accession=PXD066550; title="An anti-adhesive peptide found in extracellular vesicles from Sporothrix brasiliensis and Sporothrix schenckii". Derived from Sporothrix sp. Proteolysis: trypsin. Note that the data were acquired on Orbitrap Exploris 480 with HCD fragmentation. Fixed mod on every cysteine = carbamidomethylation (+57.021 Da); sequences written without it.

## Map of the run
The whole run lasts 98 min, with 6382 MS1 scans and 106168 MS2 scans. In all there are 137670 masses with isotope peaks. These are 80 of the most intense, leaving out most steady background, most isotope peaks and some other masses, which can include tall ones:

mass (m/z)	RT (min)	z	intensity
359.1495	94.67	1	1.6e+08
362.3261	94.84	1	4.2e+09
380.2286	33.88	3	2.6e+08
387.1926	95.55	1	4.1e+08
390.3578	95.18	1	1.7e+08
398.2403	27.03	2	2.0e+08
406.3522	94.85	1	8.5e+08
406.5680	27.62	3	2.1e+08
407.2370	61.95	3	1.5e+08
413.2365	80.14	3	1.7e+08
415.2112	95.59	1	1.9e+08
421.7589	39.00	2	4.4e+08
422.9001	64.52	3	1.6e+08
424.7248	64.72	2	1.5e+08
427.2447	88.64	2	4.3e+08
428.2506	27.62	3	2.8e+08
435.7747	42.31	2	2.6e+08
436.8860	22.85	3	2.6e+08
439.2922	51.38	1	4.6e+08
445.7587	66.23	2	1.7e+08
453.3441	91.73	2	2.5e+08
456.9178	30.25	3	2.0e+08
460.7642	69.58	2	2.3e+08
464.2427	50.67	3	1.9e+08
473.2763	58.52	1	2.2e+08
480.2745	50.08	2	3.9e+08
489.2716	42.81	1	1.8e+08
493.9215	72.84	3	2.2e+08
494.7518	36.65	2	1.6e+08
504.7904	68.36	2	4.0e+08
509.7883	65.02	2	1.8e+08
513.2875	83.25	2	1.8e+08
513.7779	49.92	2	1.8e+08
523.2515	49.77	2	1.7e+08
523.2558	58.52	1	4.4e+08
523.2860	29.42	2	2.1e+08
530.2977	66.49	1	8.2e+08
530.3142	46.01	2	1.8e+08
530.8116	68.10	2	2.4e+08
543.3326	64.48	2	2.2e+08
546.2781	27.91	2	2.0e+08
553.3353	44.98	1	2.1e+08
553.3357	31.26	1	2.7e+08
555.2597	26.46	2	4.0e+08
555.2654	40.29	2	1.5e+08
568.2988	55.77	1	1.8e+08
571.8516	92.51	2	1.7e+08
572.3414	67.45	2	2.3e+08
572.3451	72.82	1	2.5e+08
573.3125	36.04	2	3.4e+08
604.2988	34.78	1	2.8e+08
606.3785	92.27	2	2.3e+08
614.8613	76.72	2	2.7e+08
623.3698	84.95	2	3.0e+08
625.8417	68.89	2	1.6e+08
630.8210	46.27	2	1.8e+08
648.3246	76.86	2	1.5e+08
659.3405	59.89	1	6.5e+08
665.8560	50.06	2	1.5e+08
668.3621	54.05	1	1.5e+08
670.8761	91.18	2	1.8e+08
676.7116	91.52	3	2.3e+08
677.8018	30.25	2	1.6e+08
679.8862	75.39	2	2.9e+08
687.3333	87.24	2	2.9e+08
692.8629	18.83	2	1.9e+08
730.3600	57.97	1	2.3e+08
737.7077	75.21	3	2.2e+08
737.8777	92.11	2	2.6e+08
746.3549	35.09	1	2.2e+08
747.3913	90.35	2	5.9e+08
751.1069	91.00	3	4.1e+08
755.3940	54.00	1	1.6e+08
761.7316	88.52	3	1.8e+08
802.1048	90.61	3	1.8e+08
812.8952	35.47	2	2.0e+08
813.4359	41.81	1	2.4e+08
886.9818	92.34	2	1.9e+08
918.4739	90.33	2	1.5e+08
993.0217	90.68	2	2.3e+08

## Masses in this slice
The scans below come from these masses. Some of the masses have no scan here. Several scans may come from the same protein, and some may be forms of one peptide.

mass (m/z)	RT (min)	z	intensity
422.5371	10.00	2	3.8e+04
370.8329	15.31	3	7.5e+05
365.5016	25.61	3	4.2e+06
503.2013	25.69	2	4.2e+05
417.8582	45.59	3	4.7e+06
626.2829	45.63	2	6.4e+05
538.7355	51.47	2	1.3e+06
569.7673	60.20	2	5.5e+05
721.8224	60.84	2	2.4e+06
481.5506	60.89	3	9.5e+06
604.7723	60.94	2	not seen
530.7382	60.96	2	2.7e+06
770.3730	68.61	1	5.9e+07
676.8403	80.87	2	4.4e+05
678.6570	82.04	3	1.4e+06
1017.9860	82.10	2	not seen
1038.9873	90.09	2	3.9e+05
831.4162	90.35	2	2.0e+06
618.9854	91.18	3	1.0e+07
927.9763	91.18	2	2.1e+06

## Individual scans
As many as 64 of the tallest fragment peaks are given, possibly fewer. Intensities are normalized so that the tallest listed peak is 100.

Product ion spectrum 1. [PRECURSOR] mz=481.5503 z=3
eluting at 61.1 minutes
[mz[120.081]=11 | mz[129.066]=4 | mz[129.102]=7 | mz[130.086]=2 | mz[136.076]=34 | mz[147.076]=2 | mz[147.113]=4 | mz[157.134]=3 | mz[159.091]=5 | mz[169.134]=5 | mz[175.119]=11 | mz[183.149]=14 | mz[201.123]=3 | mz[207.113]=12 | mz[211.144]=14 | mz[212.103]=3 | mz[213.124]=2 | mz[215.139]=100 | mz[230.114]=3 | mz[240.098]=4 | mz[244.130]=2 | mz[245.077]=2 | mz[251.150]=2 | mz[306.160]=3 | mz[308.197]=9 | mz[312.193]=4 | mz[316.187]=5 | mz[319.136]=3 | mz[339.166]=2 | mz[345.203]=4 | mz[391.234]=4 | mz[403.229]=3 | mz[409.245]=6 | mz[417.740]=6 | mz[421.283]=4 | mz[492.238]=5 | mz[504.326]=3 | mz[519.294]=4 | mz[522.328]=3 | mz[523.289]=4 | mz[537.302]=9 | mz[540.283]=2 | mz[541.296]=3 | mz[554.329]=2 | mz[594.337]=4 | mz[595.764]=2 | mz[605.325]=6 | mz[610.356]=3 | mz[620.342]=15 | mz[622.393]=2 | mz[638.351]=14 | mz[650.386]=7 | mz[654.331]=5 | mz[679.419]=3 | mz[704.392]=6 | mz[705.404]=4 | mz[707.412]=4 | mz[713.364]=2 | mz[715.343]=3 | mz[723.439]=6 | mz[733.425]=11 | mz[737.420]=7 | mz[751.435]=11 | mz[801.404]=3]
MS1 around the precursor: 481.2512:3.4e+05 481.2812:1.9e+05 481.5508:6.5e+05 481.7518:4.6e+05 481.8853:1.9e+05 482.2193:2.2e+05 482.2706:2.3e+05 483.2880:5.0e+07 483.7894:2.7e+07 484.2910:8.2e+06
Peak identities: 175.119 is y1 +R, 403.229 is y3 +LD, 540.283 is y4 +H, 654.331 is y5 +N, 801.404 is y6 +F, 595.764 is y9-H2O 2+, 207.113 is a2, 120.081 is immonium F, 136.076 is immonium Y
Assignment: AYEDYFNHLDR
Confidence: 0.99
From: Mannosyltransferase ktr4 (KTR4, A0ABP0C8J8, Sporothrix eucalyptigena)

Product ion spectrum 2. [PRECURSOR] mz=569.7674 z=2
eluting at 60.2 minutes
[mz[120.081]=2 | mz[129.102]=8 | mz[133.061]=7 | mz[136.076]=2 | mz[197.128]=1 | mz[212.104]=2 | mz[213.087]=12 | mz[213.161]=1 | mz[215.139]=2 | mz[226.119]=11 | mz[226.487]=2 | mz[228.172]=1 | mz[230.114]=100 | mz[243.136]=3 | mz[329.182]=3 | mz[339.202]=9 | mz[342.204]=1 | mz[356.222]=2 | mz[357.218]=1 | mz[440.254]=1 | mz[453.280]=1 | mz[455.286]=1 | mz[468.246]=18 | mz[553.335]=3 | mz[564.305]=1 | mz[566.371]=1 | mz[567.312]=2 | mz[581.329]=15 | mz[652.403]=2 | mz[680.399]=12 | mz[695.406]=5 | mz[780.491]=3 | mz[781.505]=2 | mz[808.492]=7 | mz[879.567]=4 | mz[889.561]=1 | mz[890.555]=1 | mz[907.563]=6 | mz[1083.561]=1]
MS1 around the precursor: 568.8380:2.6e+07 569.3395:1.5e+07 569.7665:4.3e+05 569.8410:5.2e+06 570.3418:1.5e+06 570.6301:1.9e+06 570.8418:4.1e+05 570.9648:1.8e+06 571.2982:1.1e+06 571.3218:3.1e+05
Peak identities: -
Assignment: no peptide assigned

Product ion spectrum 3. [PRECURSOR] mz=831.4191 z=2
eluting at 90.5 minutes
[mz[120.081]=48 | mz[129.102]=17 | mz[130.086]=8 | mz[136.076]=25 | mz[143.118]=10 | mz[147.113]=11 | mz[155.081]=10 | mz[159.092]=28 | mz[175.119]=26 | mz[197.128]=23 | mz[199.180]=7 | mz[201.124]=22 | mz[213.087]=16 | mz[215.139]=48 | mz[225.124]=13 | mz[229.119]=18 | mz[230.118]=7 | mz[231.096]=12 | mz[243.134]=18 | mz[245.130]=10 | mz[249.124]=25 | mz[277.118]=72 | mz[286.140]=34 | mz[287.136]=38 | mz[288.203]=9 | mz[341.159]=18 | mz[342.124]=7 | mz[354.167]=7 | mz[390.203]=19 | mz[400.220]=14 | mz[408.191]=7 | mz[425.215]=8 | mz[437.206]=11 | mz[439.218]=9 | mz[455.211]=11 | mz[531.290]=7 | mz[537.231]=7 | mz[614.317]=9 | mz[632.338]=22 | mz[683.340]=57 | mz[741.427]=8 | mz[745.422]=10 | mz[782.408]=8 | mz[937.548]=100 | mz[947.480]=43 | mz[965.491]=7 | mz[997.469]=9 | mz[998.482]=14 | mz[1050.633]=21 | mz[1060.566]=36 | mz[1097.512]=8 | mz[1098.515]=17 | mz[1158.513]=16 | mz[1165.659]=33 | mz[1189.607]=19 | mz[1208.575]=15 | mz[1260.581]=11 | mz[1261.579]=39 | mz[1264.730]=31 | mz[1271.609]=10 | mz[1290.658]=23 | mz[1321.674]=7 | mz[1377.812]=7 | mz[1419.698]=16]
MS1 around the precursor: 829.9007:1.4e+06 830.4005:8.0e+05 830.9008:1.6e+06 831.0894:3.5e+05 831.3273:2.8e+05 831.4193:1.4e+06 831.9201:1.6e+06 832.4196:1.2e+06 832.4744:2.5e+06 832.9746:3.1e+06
Peak identities: 147.113 is y1 +K, 965.491 is y8, 1208.575 is y10 +NE, 1321.674 is y11 +I, 155.081 is b2 +PG, 341.159 is b3 +W, 129.102 is y1-H2O, 130.086 is y1-NH3, 947.480 is y8-H2O, 120.081 is immonium F, 159.092 is immonium W
Assignment: PGWINEDLFQESVK
Confidence: 0.45
From: Mannosyltransferase ktr4 (KTR4, A0ABP0C8J8, Sporothrix eucalyptigena), if the peptide is right

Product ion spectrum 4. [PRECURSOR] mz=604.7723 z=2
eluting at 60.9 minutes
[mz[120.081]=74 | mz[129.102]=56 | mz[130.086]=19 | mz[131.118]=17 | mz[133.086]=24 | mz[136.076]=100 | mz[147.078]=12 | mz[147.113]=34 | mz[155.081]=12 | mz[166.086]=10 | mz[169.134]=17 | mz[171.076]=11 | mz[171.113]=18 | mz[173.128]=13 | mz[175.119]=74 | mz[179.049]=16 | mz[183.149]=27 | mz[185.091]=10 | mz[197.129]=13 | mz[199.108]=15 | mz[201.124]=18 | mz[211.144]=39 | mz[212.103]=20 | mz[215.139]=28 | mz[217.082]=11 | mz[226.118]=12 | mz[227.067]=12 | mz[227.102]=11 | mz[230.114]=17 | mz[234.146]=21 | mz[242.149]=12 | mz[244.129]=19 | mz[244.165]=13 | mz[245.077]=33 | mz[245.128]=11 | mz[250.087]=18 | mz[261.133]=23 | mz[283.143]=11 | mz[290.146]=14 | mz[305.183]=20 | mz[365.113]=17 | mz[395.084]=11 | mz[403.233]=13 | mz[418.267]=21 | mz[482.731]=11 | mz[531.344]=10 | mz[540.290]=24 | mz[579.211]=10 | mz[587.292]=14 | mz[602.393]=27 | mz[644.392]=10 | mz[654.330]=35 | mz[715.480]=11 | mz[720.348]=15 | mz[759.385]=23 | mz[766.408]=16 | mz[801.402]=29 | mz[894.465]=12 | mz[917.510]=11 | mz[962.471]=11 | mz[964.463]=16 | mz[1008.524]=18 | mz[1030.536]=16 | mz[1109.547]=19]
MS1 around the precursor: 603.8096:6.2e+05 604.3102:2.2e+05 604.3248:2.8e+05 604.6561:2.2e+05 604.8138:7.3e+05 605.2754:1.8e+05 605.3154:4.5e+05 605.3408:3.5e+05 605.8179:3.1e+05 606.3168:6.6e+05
Compared with scan 1, this peptide measures about 234.10 Da lighter. Shared peaks include that scan's y1, y3, y4, y5 and y6.
Peak identities: 175.119 is y1 +R, 290.146 is y2 +D, 403.233 is y3 +L, 540.290 is y4 +H, 654.330 is y5 +N, 801.402 is y6 +F, 964.463 is y7 +Y, 482.731 is y7 2+, 245.077 is b2 +ED, 227.067 is b2-H2O, 217.082 is a2, 120.081 is immonium F, 136.076 is immonium Y
Assignment: EDYFNHLDR
Confidence: 0.99
From: Mannosyltransferase ktr4 (KTR4, A0ABP0C8J8, Sporothrix eucalyptigena)

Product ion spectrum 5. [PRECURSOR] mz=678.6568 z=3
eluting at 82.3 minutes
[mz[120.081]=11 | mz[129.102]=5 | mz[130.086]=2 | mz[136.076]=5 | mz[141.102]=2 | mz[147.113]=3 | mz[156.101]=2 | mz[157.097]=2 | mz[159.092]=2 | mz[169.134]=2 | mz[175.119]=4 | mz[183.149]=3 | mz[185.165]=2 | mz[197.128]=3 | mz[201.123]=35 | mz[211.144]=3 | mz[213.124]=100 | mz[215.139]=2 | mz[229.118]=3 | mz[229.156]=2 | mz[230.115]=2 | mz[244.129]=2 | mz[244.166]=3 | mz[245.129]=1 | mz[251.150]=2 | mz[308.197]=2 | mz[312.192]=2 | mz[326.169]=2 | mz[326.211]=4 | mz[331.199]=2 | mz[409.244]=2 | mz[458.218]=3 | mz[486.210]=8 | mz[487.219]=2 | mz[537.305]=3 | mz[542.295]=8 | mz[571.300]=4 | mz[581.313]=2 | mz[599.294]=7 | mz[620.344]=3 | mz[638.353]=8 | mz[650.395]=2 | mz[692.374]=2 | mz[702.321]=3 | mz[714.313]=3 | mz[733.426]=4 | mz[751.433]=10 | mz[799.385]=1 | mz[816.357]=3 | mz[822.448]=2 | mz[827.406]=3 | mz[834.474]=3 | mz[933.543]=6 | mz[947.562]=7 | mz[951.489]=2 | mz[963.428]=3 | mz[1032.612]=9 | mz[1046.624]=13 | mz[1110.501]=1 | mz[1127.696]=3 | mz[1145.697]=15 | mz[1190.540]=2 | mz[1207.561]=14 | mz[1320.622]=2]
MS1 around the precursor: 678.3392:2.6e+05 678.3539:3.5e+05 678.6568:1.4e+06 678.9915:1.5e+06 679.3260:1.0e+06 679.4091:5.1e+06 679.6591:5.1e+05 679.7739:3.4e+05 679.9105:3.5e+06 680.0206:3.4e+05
Peak identities: 147.113 is y1 +K, 244.166 is y2 +P, 331.199 is y3 +S, 542.295 is y5 +PN, 702.321 is y6 +C, 816.357 is y7 +N, 963.428 is y8 +F, 1110.501 is y9 +F, 1207.561 is y10 +P, 1320.622 is y11 +I, 229.118 is b2 +DI, 714.313 is b6, 827.406 is b7 +I, 129.102 is y1-H2O, 130.086 is y1-NH3, 157.097 is y3-H2O 2+, 1190.540 is y10-NH3, 201.123 is a2, 486.210 is int GYQH, 120.081 is immonium F, 136.076 is immonium Y
Assignment: DIGYQHIPFFNCPNSPK
Confidence: 0.99
From: Mannosyltransferase ktr4 (KTR4, A0ABP0C8J8, Sporothrix eucalyptigena)

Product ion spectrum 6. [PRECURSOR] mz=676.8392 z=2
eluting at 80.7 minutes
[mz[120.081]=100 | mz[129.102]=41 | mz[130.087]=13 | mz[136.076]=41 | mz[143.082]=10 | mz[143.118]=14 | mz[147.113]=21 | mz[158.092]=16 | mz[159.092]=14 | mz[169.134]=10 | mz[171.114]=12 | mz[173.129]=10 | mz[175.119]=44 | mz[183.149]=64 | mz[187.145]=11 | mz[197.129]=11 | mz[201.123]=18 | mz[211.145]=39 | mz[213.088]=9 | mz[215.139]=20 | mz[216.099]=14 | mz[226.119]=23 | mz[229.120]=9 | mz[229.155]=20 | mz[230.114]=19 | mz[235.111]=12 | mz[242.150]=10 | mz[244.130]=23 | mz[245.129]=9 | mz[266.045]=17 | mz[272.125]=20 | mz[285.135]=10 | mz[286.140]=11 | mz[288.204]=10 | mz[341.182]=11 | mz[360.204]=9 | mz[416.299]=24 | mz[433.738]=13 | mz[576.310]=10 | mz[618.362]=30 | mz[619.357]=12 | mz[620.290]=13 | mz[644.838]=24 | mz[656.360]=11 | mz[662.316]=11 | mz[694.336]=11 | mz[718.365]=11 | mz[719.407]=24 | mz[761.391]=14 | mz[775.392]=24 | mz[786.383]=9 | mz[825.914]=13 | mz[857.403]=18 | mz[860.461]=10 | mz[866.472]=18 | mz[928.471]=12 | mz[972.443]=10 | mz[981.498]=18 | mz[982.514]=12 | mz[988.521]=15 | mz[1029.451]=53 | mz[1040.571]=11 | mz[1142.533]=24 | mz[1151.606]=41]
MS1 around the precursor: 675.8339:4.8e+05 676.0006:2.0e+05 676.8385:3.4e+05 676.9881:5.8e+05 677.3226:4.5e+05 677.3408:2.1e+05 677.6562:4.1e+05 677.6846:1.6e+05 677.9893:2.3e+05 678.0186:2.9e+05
Peak identities: 175.119 is y1 +R, 694.336 is y6, 857.403 is y7 +Y, 1029.451 is y9 +GD, 1142.533 is y10 +I, 211.145 is b2 +LP, 158.092 is y1-NH3, 183.149 is a2, 286.140 is int IGD, 136.076 is immonium Y
Assignment: LPIGDYMVMASR
Confidence: 0.98
From: SAM-dependent MTase TRM10-type domain-containing protein (SEUCBS140593_009642, A0ABP0CZ11, Sporothrix eucalyptigena)

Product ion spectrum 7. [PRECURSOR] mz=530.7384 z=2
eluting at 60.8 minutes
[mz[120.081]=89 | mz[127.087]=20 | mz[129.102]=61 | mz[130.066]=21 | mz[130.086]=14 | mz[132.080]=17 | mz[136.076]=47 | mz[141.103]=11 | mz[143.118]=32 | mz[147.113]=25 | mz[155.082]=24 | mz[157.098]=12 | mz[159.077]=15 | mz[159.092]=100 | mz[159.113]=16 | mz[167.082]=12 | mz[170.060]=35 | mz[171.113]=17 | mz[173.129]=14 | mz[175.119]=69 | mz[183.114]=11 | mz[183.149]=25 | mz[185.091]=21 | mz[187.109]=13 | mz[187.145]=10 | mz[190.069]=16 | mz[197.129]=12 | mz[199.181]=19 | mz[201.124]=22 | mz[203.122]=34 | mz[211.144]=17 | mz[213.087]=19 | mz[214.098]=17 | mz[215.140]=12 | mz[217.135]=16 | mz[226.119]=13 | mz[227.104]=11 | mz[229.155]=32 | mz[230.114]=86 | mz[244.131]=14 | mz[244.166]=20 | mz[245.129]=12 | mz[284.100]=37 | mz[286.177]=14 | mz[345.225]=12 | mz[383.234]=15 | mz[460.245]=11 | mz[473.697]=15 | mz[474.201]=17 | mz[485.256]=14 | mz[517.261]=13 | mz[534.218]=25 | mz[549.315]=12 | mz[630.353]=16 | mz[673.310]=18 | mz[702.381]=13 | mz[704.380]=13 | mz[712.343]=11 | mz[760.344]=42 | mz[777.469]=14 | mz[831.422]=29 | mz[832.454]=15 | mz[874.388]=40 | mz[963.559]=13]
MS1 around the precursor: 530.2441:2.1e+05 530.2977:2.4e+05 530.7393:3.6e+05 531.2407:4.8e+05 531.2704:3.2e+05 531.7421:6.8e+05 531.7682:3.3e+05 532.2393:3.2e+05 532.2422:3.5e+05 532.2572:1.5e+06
Peak identities: 175.119 is y1 +R, 485.256 is y3 +FY, 673.310 is y5 +GM, 760.344 is y6 +S, 874.388 is y7 +N, 284.100 is b2-NH3, 120.081 is immonium F, 136.076 is immonium Y, 159.092 is immonium W
Assignment: WNSGMFYR
Confidence: 0.99
From: Mannosyltransferase ktr4 (KTR4, A0ABP0C8J8, Sporothrix eucalyptigena)

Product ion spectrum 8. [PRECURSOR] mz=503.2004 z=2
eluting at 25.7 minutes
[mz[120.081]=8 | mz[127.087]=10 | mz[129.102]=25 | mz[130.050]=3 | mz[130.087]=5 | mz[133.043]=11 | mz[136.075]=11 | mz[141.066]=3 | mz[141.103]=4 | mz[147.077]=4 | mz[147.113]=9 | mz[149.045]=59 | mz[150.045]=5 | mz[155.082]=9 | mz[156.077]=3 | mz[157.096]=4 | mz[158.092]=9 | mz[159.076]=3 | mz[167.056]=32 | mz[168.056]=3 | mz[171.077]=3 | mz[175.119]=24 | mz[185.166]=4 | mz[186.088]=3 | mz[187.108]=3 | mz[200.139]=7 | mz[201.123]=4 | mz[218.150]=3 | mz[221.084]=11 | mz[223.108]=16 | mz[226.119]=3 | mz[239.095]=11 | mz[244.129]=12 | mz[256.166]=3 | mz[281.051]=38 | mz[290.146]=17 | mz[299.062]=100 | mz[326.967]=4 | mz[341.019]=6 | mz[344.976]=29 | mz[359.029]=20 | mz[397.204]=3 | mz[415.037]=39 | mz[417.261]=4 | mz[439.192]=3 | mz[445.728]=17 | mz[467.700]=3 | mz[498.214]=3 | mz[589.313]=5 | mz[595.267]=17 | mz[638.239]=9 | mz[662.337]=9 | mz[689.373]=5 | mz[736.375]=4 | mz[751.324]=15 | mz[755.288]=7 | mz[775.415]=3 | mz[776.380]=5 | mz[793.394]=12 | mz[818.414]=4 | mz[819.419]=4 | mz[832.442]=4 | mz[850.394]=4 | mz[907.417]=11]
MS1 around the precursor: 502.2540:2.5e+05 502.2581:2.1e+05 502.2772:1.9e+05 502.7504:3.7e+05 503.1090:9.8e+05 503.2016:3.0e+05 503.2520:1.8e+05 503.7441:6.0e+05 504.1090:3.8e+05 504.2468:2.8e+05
Peak identities: 175.119 is y1 +R, 498.214 is y3 +YC, 595.267 is y4 +P, 755.288 is y5 +C, 158.092 is y1-NH3, 223.108 is a2, 133.043 is immonium C(cam), 136.075 is immonium Y
Assignment: SYCPYCR
Confidence: 0.90
From: Glutaredoxin (TTR1, A0ABP0CJJ8, Sporothrix eucalyptigena)

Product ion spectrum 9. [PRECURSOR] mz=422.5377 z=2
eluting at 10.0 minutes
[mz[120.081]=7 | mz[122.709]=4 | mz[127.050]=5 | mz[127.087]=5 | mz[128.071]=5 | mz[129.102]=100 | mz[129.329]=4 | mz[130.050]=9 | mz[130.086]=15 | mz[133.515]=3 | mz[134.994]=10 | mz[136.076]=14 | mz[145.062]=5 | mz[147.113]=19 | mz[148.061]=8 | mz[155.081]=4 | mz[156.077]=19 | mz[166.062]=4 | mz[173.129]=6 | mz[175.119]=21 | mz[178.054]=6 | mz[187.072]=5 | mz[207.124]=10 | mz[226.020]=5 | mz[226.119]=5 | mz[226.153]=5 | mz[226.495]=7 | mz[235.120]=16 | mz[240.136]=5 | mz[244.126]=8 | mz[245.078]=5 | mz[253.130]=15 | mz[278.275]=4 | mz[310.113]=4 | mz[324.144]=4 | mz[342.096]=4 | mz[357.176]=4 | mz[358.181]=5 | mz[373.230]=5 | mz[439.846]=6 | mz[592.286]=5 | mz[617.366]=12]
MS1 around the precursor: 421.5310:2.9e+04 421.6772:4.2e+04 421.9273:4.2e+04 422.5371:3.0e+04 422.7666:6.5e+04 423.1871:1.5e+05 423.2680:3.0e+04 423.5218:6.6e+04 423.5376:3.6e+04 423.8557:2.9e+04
Peak identities: -
Assignment: none found

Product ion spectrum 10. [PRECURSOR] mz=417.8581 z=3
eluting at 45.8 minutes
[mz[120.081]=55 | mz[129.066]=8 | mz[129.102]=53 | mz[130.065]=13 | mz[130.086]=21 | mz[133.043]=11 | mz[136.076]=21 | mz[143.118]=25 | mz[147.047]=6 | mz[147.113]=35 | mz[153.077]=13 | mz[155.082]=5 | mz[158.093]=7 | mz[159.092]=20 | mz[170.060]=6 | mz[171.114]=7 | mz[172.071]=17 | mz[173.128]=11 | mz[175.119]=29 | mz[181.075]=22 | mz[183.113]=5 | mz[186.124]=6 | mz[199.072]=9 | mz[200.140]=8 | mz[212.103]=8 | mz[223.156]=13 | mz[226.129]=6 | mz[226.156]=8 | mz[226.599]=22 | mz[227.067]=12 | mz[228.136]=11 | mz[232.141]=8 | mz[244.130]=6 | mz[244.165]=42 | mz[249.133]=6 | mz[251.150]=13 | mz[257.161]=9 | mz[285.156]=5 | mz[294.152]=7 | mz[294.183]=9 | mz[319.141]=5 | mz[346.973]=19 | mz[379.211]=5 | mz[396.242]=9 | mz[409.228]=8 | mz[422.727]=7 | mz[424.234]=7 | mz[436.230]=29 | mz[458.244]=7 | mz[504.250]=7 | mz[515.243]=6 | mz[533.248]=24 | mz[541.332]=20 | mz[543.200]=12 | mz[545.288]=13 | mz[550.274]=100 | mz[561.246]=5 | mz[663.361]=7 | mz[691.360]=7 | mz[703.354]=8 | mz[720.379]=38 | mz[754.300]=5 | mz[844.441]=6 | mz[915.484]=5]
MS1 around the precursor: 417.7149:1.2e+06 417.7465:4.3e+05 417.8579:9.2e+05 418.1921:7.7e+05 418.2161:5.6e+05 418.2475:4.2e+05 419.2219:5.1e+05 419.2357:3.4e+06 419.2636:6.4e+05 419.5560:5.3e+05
Peak identities: 147.113 is y1 +K, 294.183 is y2 +F, 691.360 is y5 +PNW, 424.234 is y6 2+ +R, 504.250 is y7 2+ +C, 129.102 is y1-H2O, 130.086 is y1-NH3, 227.067 is b2-H2O, 543.200 is b4-H2O, 754.300 is b6-H2O, 120.081 is immonium F, 133.043 is immonium C(cam), 159.092 is immonium W
Assignment: EDCRPNWFK
Confidence: 0.99
From: Mannosyltransferase ktr4 (KTR4, A0ABP0C8J8, Sporothrix eucalyptigena)

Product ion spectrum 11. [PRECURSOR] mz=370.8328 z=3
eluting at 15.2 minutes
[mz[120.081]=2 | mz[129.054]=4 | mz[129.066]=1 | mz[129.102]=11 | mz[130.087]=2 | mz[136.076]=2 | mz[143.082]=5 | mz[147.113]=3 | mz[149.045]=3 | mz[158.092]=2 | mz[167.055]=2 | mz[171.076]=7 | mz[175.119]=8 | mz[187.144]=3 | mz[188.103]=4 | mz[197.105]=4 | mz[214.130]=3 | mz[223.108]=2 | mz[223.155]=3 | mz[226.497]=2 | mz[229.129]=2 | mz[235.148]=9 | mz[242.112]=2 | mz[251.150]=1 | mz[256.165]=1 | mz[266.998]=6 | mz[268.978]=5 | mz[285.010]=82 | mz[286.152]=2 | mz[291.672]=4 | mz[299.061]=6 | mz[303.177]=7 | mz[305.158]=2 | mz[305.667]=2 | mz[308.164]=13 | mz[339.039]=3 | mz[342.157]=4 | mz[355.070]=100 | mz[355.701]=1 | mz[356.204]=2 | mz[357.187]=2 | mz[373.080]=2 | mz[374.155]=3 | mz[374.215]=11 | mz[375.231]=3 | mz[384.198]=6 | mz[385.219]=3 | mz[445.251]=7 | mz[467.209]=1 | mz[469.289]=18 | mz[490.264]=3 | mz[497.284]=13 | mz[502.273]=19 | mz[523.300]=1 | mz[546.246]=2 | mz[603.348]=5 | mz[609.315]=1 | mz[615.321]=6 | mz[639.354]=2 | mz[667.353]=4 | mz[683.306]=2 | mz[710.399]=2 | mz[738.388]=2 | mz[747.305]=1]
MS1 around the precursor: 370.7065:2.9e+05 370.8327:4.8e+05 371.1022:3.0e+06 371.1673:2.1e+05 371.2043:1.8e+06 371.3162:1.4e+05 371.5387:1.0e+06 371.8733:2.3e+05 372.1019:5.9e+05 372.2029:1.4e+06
Peak identities: 175.119 is y1 +R, 747.305 is y5, 374.155 is y5 2+, 158.092 is y1-NH3, 546.246 is y4-CH4SO, 683.306 is y5-CH4SO, 342.157 is y5-CH4SO 2+, 136.076 is immonium Y
Assignment: LSYHQM[+15.9949]CR
Confidence: 0.40
Other contenders: ISYHQM[+15.9949]CR, 0.40
Leucine and isoleucine cannot be told apart here.
From: Mannosyltransferase ktr4 (KTR4, A0ABP0C8J8, Sporothrix eucalyptigena), if the peptide is right

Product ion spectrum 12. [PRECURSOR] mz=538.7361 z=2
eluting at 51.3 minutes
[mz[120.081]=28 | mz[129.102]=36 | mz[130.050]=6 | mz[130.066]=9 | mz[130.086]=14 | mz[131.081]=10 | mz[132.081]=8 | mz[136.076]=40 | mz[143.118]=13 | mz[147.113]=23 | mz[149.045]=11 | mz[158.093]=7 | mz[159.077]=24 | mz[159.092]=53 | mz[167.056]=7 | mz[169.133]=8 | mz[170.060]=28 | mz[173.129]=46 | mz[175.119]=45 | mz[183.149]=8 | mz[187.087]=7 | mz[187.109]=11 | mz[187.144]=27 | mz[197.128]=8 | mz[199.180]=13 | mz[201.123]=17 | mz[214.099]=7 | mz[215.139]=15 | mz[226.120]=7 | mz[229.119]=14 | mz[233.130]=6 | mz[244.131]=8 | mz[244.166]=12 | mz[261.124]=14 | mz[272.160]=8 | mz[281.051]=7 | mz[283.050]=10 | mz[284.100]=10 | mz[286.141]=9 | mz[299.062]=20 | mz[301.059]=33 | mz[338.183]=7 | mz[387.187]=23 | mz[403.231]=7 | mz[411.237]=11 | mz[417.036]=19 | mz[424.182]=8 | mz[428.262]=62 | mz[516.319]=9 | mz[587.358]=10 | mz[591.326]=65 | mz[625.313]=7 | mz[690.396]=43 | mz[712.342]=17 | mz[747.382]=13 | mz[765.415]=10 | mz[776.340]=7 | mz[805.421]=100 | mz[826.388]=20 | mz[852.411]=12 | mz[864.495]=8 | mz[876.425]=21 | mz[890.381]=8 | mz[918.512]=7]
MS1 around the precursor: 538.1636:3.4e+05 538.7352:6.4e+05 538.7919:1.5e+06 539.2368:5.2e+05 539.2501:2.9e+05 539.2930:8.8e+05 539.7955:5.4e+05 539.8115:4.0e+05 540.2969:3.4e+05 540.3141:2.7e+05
Compared with scan 7, the neutral mass is about 16.00 Da heavier. The peaks in common include that scan's y1. Moved by the same mass: scan 7's y6 to 776.340, y7 to 890.381.
Peak identities: 175.119 is y1 +R, 338.183 is y2 +Y, 776.340 is y6, 890.381 is y7 +N, 158.093 is y1-NH3, 625.313 is y5-CH4SO, 712.342 is y6-CH4SO, 826.388 is y7-CH4SO, 284.100 is b2-NH3, 120.081 is immonium F, 136.076 is immonium Y, 159.092 is immonium W
Assignment: WNSGM[+15.9949]FYR
Confidence: 0.98
From: Mannosyltransferase ktr4 (KTR4, A0ABP0C8J8, Sporothrix eucalyptigena)

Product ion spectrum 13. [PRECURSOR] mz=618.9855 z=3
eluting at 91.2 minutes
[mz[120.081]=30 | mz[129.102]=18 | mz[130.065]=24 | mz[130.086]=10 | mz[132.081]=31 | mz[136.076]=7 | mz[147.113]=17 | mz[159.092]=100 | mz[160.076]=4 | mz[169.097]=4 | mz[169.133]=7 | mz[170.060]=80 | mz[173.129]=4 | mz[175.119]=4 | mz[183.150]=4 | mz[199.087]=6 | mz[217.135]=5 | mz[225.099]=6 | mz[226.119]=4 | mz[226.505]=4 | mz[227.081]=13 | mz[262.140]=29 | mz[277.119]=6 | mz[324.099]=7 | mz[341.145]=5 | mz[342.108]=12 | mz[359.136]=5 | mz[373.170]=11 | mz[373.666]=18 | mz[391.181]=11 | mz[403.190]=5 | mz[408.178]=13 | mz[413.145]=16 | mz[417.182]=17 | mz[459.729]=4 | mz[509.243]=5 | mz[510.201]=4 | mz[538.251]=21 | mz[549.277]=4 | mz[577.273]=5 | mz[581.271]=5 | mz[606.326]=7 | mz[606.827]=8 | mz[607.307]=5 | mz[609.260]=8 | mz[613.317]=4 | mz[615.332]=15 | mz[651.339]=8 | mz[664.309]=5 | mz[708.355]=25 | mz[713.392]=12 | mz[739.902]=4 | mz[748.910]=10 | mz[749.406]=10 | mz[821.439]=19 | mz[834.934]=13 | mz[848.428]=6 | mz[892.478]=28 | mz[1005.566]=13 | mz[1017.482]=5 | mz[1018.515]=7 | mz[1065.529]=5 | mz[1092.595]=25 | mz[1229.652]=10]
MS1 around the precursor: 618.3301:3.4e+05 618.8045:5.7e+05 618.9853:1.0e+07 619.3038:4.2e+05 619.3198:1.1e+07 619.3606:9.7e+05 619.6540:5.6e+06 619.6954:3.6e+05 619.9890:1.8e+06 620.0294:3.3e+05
Peak identities: 147.113 is y1 +K, 262.140 is y2 +D, 391.181 is y3 +E, 538.251 is y4 +F, 651.339 is y5 +L, 708.355 is y6 +G, 821.439 is y7 +L, 892.478 is y8 +A, 1005.566 is y9 +I, 1092.595 is y10 +S, 1229.652 is y11 +H, 615.332 is y11 2+, 713.392 is y13 2+ +PV, 748.910 is y14 2+ +A, 834.934 is y16 2+ +GD, 359.136 is b3 +WGD, 129.102 is y1-H2O, 130.086 is y1-NH3, 373.170 is y3-H2O, 606.326 is y11-H2O 2+, 739.902 is y14-H2O 2+, 169.097 is int AP, 225.099 is int HS, 277.119 is int FE, 341.145 is int GDAP, 120.081 is immonium F, 159.092 is immonium W, 606.827 is y11-H2O 2+ isotope, 749.406 is y14 2+ isotope
Assignment: WGDAPVHSIALGLFEDK
Confidence: 0.99
From: Mannosyltransferase ktr4 (KTR4, A0ABP0C8J8, Sporothrix eucalyptigena)

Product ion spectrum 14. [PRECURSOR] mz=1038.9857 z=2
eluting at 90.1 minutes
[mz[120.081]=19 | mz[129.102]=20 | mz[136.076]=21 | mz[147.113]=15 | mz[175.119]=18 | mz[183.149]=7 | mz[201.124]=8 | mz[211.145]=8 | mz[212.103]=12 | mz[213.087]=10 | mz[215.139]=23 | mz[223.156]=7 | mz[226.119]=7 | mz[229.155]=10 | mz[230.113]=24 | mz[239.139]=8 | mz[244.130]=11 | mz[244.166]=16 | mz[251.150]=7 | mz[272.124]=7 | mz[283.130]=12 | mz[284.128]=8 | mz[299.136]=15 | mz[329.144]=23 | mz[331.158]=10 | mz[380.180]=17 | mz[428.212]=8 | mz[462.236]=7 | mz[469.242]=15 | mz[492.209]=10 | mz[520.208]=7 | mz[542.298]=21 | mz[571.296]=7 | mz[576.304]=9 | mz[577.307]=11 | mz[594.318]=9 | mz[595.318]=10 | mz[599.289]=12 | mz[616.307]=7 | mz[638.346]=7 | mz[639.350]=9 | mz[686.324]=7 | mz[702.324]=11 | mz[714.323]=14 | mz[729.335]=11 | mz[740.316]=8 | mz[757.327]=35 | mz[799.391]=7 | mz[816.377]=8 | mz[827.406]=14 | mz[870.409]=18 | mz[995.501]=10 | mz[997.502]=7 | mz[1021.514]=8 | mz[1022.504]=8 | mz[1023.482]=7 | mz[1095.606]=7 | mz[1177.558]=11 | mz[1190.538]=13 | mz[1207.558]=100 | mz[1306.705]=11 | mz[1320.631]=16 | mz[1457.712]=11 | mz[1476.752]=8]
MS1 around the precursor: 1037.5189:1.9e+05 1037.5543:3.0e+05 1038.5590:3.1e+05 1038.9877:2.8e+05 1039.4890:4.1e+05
Relative to scan 5, the neutral mass is about 43.01 Da heavier. The peaks in common include scan 5's y1, y2, y5, y6, y10 and y11. Moved by the same mass: scan 5's b2 to 272.124, b6 to 757.327, b7 to 870.409.
Peak identities: 147.113 is y1 +K, 244.166 is y2 +P, 542.298 is y5 +PNS, 702.324 is y6 +C, 816.377 is y7 +N, 1207.558 is y10 +PFF, 1320.631 is y11 +I, 1457.712 is y12 +H, 272.124 is b2 +[+43.0058]-DI, 329.144 is b3 +G, 492.209 is b4 +Y, 757.327 is b6 +QH, 870.409 is b7 +I, 129.102 is y1-H2O, 428.212 is y4-NH3, 1190.538 is y10-NH3, 244.130 is a2, 729.335 is a6, 183.149 is int IP-CO, 211.145 is int IP, 212.103 is int PN, 223.156 is int HI-CO, 251.150 is int HI, 299.136 is int PNS, 462.236 is int IGYQ, 120.081 is immonium F, 136.076 is immonium Y
Assignment: [+43.0058]-DIGYQHIPFFNCPNSPK
Confidence: 0.85
From: Mannosyltransferase ktr4 (KTR4, A0ABP0C8J8, Sporothrix eucalyptigena)

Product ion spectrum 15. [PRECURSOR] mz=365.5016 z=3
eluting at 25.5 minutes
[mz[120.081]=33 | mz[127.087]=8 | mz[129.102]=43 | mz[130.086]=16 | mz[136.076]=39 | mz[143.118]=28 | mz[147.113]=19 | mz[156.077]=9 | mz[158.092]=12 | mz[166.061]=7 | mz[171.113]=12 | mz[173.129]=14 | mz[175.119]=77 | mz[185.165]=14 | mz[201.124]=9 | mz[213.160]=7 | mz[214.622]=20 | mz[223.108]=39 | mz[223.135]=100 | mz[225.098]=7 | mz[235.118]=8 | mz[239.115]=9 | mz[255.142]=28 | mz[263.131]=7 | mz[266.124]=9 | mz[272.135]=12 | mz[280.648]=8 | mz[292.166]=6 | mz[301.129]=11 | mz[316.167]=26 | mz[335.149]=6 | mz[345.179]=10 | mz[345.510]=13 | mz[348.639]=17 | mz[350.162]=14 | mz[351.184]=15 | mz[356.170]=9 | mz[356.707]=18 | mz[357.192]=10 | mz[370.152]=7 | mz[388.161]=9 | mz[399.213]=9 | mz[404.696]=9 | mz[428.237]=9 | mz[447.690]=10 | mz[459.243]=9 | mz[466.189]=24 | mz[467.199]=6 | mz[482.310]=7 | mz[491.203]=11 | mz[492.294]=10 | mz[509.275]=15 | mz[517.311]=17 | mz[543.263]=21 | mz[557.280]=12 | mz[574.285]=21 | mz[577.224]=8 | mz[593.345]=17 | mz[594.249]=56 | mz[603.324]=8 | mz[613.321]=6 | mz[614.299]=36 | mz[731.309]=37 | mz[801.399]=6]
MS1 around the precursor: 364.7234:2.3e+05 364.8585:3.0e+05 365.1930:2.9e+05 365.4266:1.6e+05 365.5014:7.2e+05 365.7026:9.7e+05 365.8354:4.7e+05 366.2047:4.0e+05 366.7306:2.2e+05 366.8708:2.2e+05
Peak identities: 175.119 is y1 +R, 335.149 is y2 +C, 466.189 is y3 +M, 594.249 is y4 +Q, 731.309 is y5 +H, 447.690 is y6 2+ +Y, 491.203 is y7 2+ +S, 201.124 is b2 +LS, 158.092 is y1-NH3, 577.224 is y4-NH3, 173.129 is a2, 370.152 is int SYH-H2O, 388.161 is int SYH, 136.076 is immonium Y
Assignment: LSYHQMCR
Confidence: 0.50
Other contenders: ISYHQMCR, 0.50
Leucine and isoleucine cannot be told apart here.
From: Mannosyltransferase ktr4 (KTR4, A0ABP0C8J8, Sporothrix eucalyptigena)

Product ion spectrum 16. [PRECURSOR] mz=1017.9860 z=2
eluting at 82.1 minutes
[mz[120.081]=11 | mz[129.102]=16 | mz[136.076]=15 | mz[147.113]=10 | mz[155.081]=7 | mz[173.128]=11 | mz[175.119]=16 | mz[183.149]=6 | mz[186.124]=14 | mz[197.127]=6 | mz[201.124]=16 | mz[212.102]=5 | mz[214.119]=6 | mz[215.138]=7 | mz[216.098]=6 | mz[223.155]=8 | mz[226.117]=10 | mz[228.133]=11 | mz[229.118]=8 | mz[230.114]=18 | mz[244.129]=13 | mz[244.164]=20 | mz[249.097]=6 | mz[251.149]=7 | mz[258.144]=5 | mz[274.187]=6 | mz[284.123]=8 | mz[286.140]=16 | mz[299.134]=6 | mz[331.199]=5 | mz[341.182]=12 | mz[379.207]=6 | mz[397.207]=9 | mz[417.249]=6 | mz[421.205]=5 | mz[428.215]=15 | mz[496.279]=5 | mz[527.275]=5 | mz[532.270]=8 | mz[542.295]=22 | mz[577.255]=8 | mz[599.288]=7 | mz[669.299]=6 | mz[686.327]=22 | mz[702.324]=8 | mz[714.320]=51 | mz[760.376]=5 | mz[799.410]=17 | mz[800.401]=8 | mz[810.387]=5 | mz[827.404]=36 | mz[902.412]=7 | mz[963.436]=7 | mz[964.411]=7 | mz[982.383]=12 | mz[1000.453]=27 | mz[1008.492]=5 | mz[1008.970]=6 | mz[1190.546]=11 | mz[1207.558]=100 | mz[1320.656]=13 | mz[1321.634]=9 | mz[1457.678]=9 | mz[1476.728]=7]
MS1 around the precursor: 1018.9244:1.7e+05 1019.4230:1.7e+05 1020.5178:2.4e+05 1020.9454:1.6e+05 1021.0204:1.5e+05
Peak identities: 147.113 is y1 +K, 244.164 is y2 +P, 331.199 is y3 +S, 542.295 is y5 +PN, 702.324 is y6 +C, 963.436 is y8 +FN, 1207.558 is y10 +PF, 1320.656 is y11 +I, 229.118 is b2 +DI, 286.140 is b3 +G, 577.255 is b5 +YQ, 714.320 is b6 +H, 827.404 is b7 +I, 129.102 is y1-H2O, 428.215 is y4-NH3, 1190.546 is y10-NH3, 810.387 is b7-NH3, 201.124 is a2, 258.144 is a3, 686.327 is a6, 799.410 is a7, 1008.970 is precursor-NH3 2+, 212.102 is int PN, 223.155 is int HI-CO, 251.149 is int HI, 299.134 is int PNS, 379.207 is int QHI, 120.081 is immonium F, 136.076 is immonium Y
Assignment: DIGYQHIPFFNCPNSPK picked at isotope +1
Confidence: 0.99
From: Mannosyltransferase ktr4 (KTR4, A0ABP0C8J8, Sporothrix eucalyptigena)

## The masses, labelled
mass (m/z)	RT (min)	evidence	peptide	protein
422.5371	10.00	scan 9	unknown	-
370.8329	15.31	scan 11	LSYHQM[+15.9949]CR (only a guess)	KTR4, if the peptide is right
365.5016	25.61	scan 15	LSYHQMCR (I or L uncertain)	KTR4
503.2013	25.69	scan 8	SYCPYCR	TTR1
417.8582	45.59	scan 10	EDCRPNWFK	KTR4
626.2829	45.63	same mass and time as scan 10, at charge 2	EDCRPNWFK	KTR4
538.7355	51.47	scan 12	WNSGM[+15.9949]FYR	KTR4
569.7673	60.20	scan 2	unknown	-
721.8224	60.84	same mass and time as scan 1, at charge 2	AYEDYFNHLDR	KTR4
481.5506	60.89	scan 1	AYEDYFNHLDR	KTR4
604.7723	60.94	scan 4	EDYFNHLDR	KTR4
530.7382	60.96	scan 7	WNSGMFYR	KTR4
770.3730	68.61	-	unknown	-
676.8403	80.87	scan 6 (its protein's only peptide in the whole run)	LPIGDYMVMASR	SAM-dependent MTase TRM10-type domain-containing protein (A0ABP0CZ11) (rests on one peptide)
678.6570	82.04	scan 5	DIGYQHIPFFNCPNSPK	KTR4
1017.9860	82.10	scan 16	DIGYQHIPFFNCPNSPK picked at isotope +1	KTR4
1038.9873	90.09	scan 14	[+43.0058]-DIGYQHIPFFNCPNSPK	KTR4
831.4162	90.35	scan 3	PGWINEDLFQESVK (only a guess)	KTR4, if the peptide is right
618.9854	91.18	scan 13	WGDAPVHSIALGLFEDK	KTR4
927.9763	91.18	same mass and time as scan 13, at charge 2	WGDAPVHSIALGLFEDK	KTR4

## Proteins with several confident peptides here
- Scans 1, 4, 5, 7, 10, 12, 13, 14, 15 and 16: 7 peptides of Mannosyltransferase ktr4 (KTR4, A0ABP0C8J8, Sporothrix eucalyptigena). These scans cover residues 172-187, 302-312, 321-337, 345-361 and 380-388 of its 393 residues. Scans 3 and 11 may belong here too.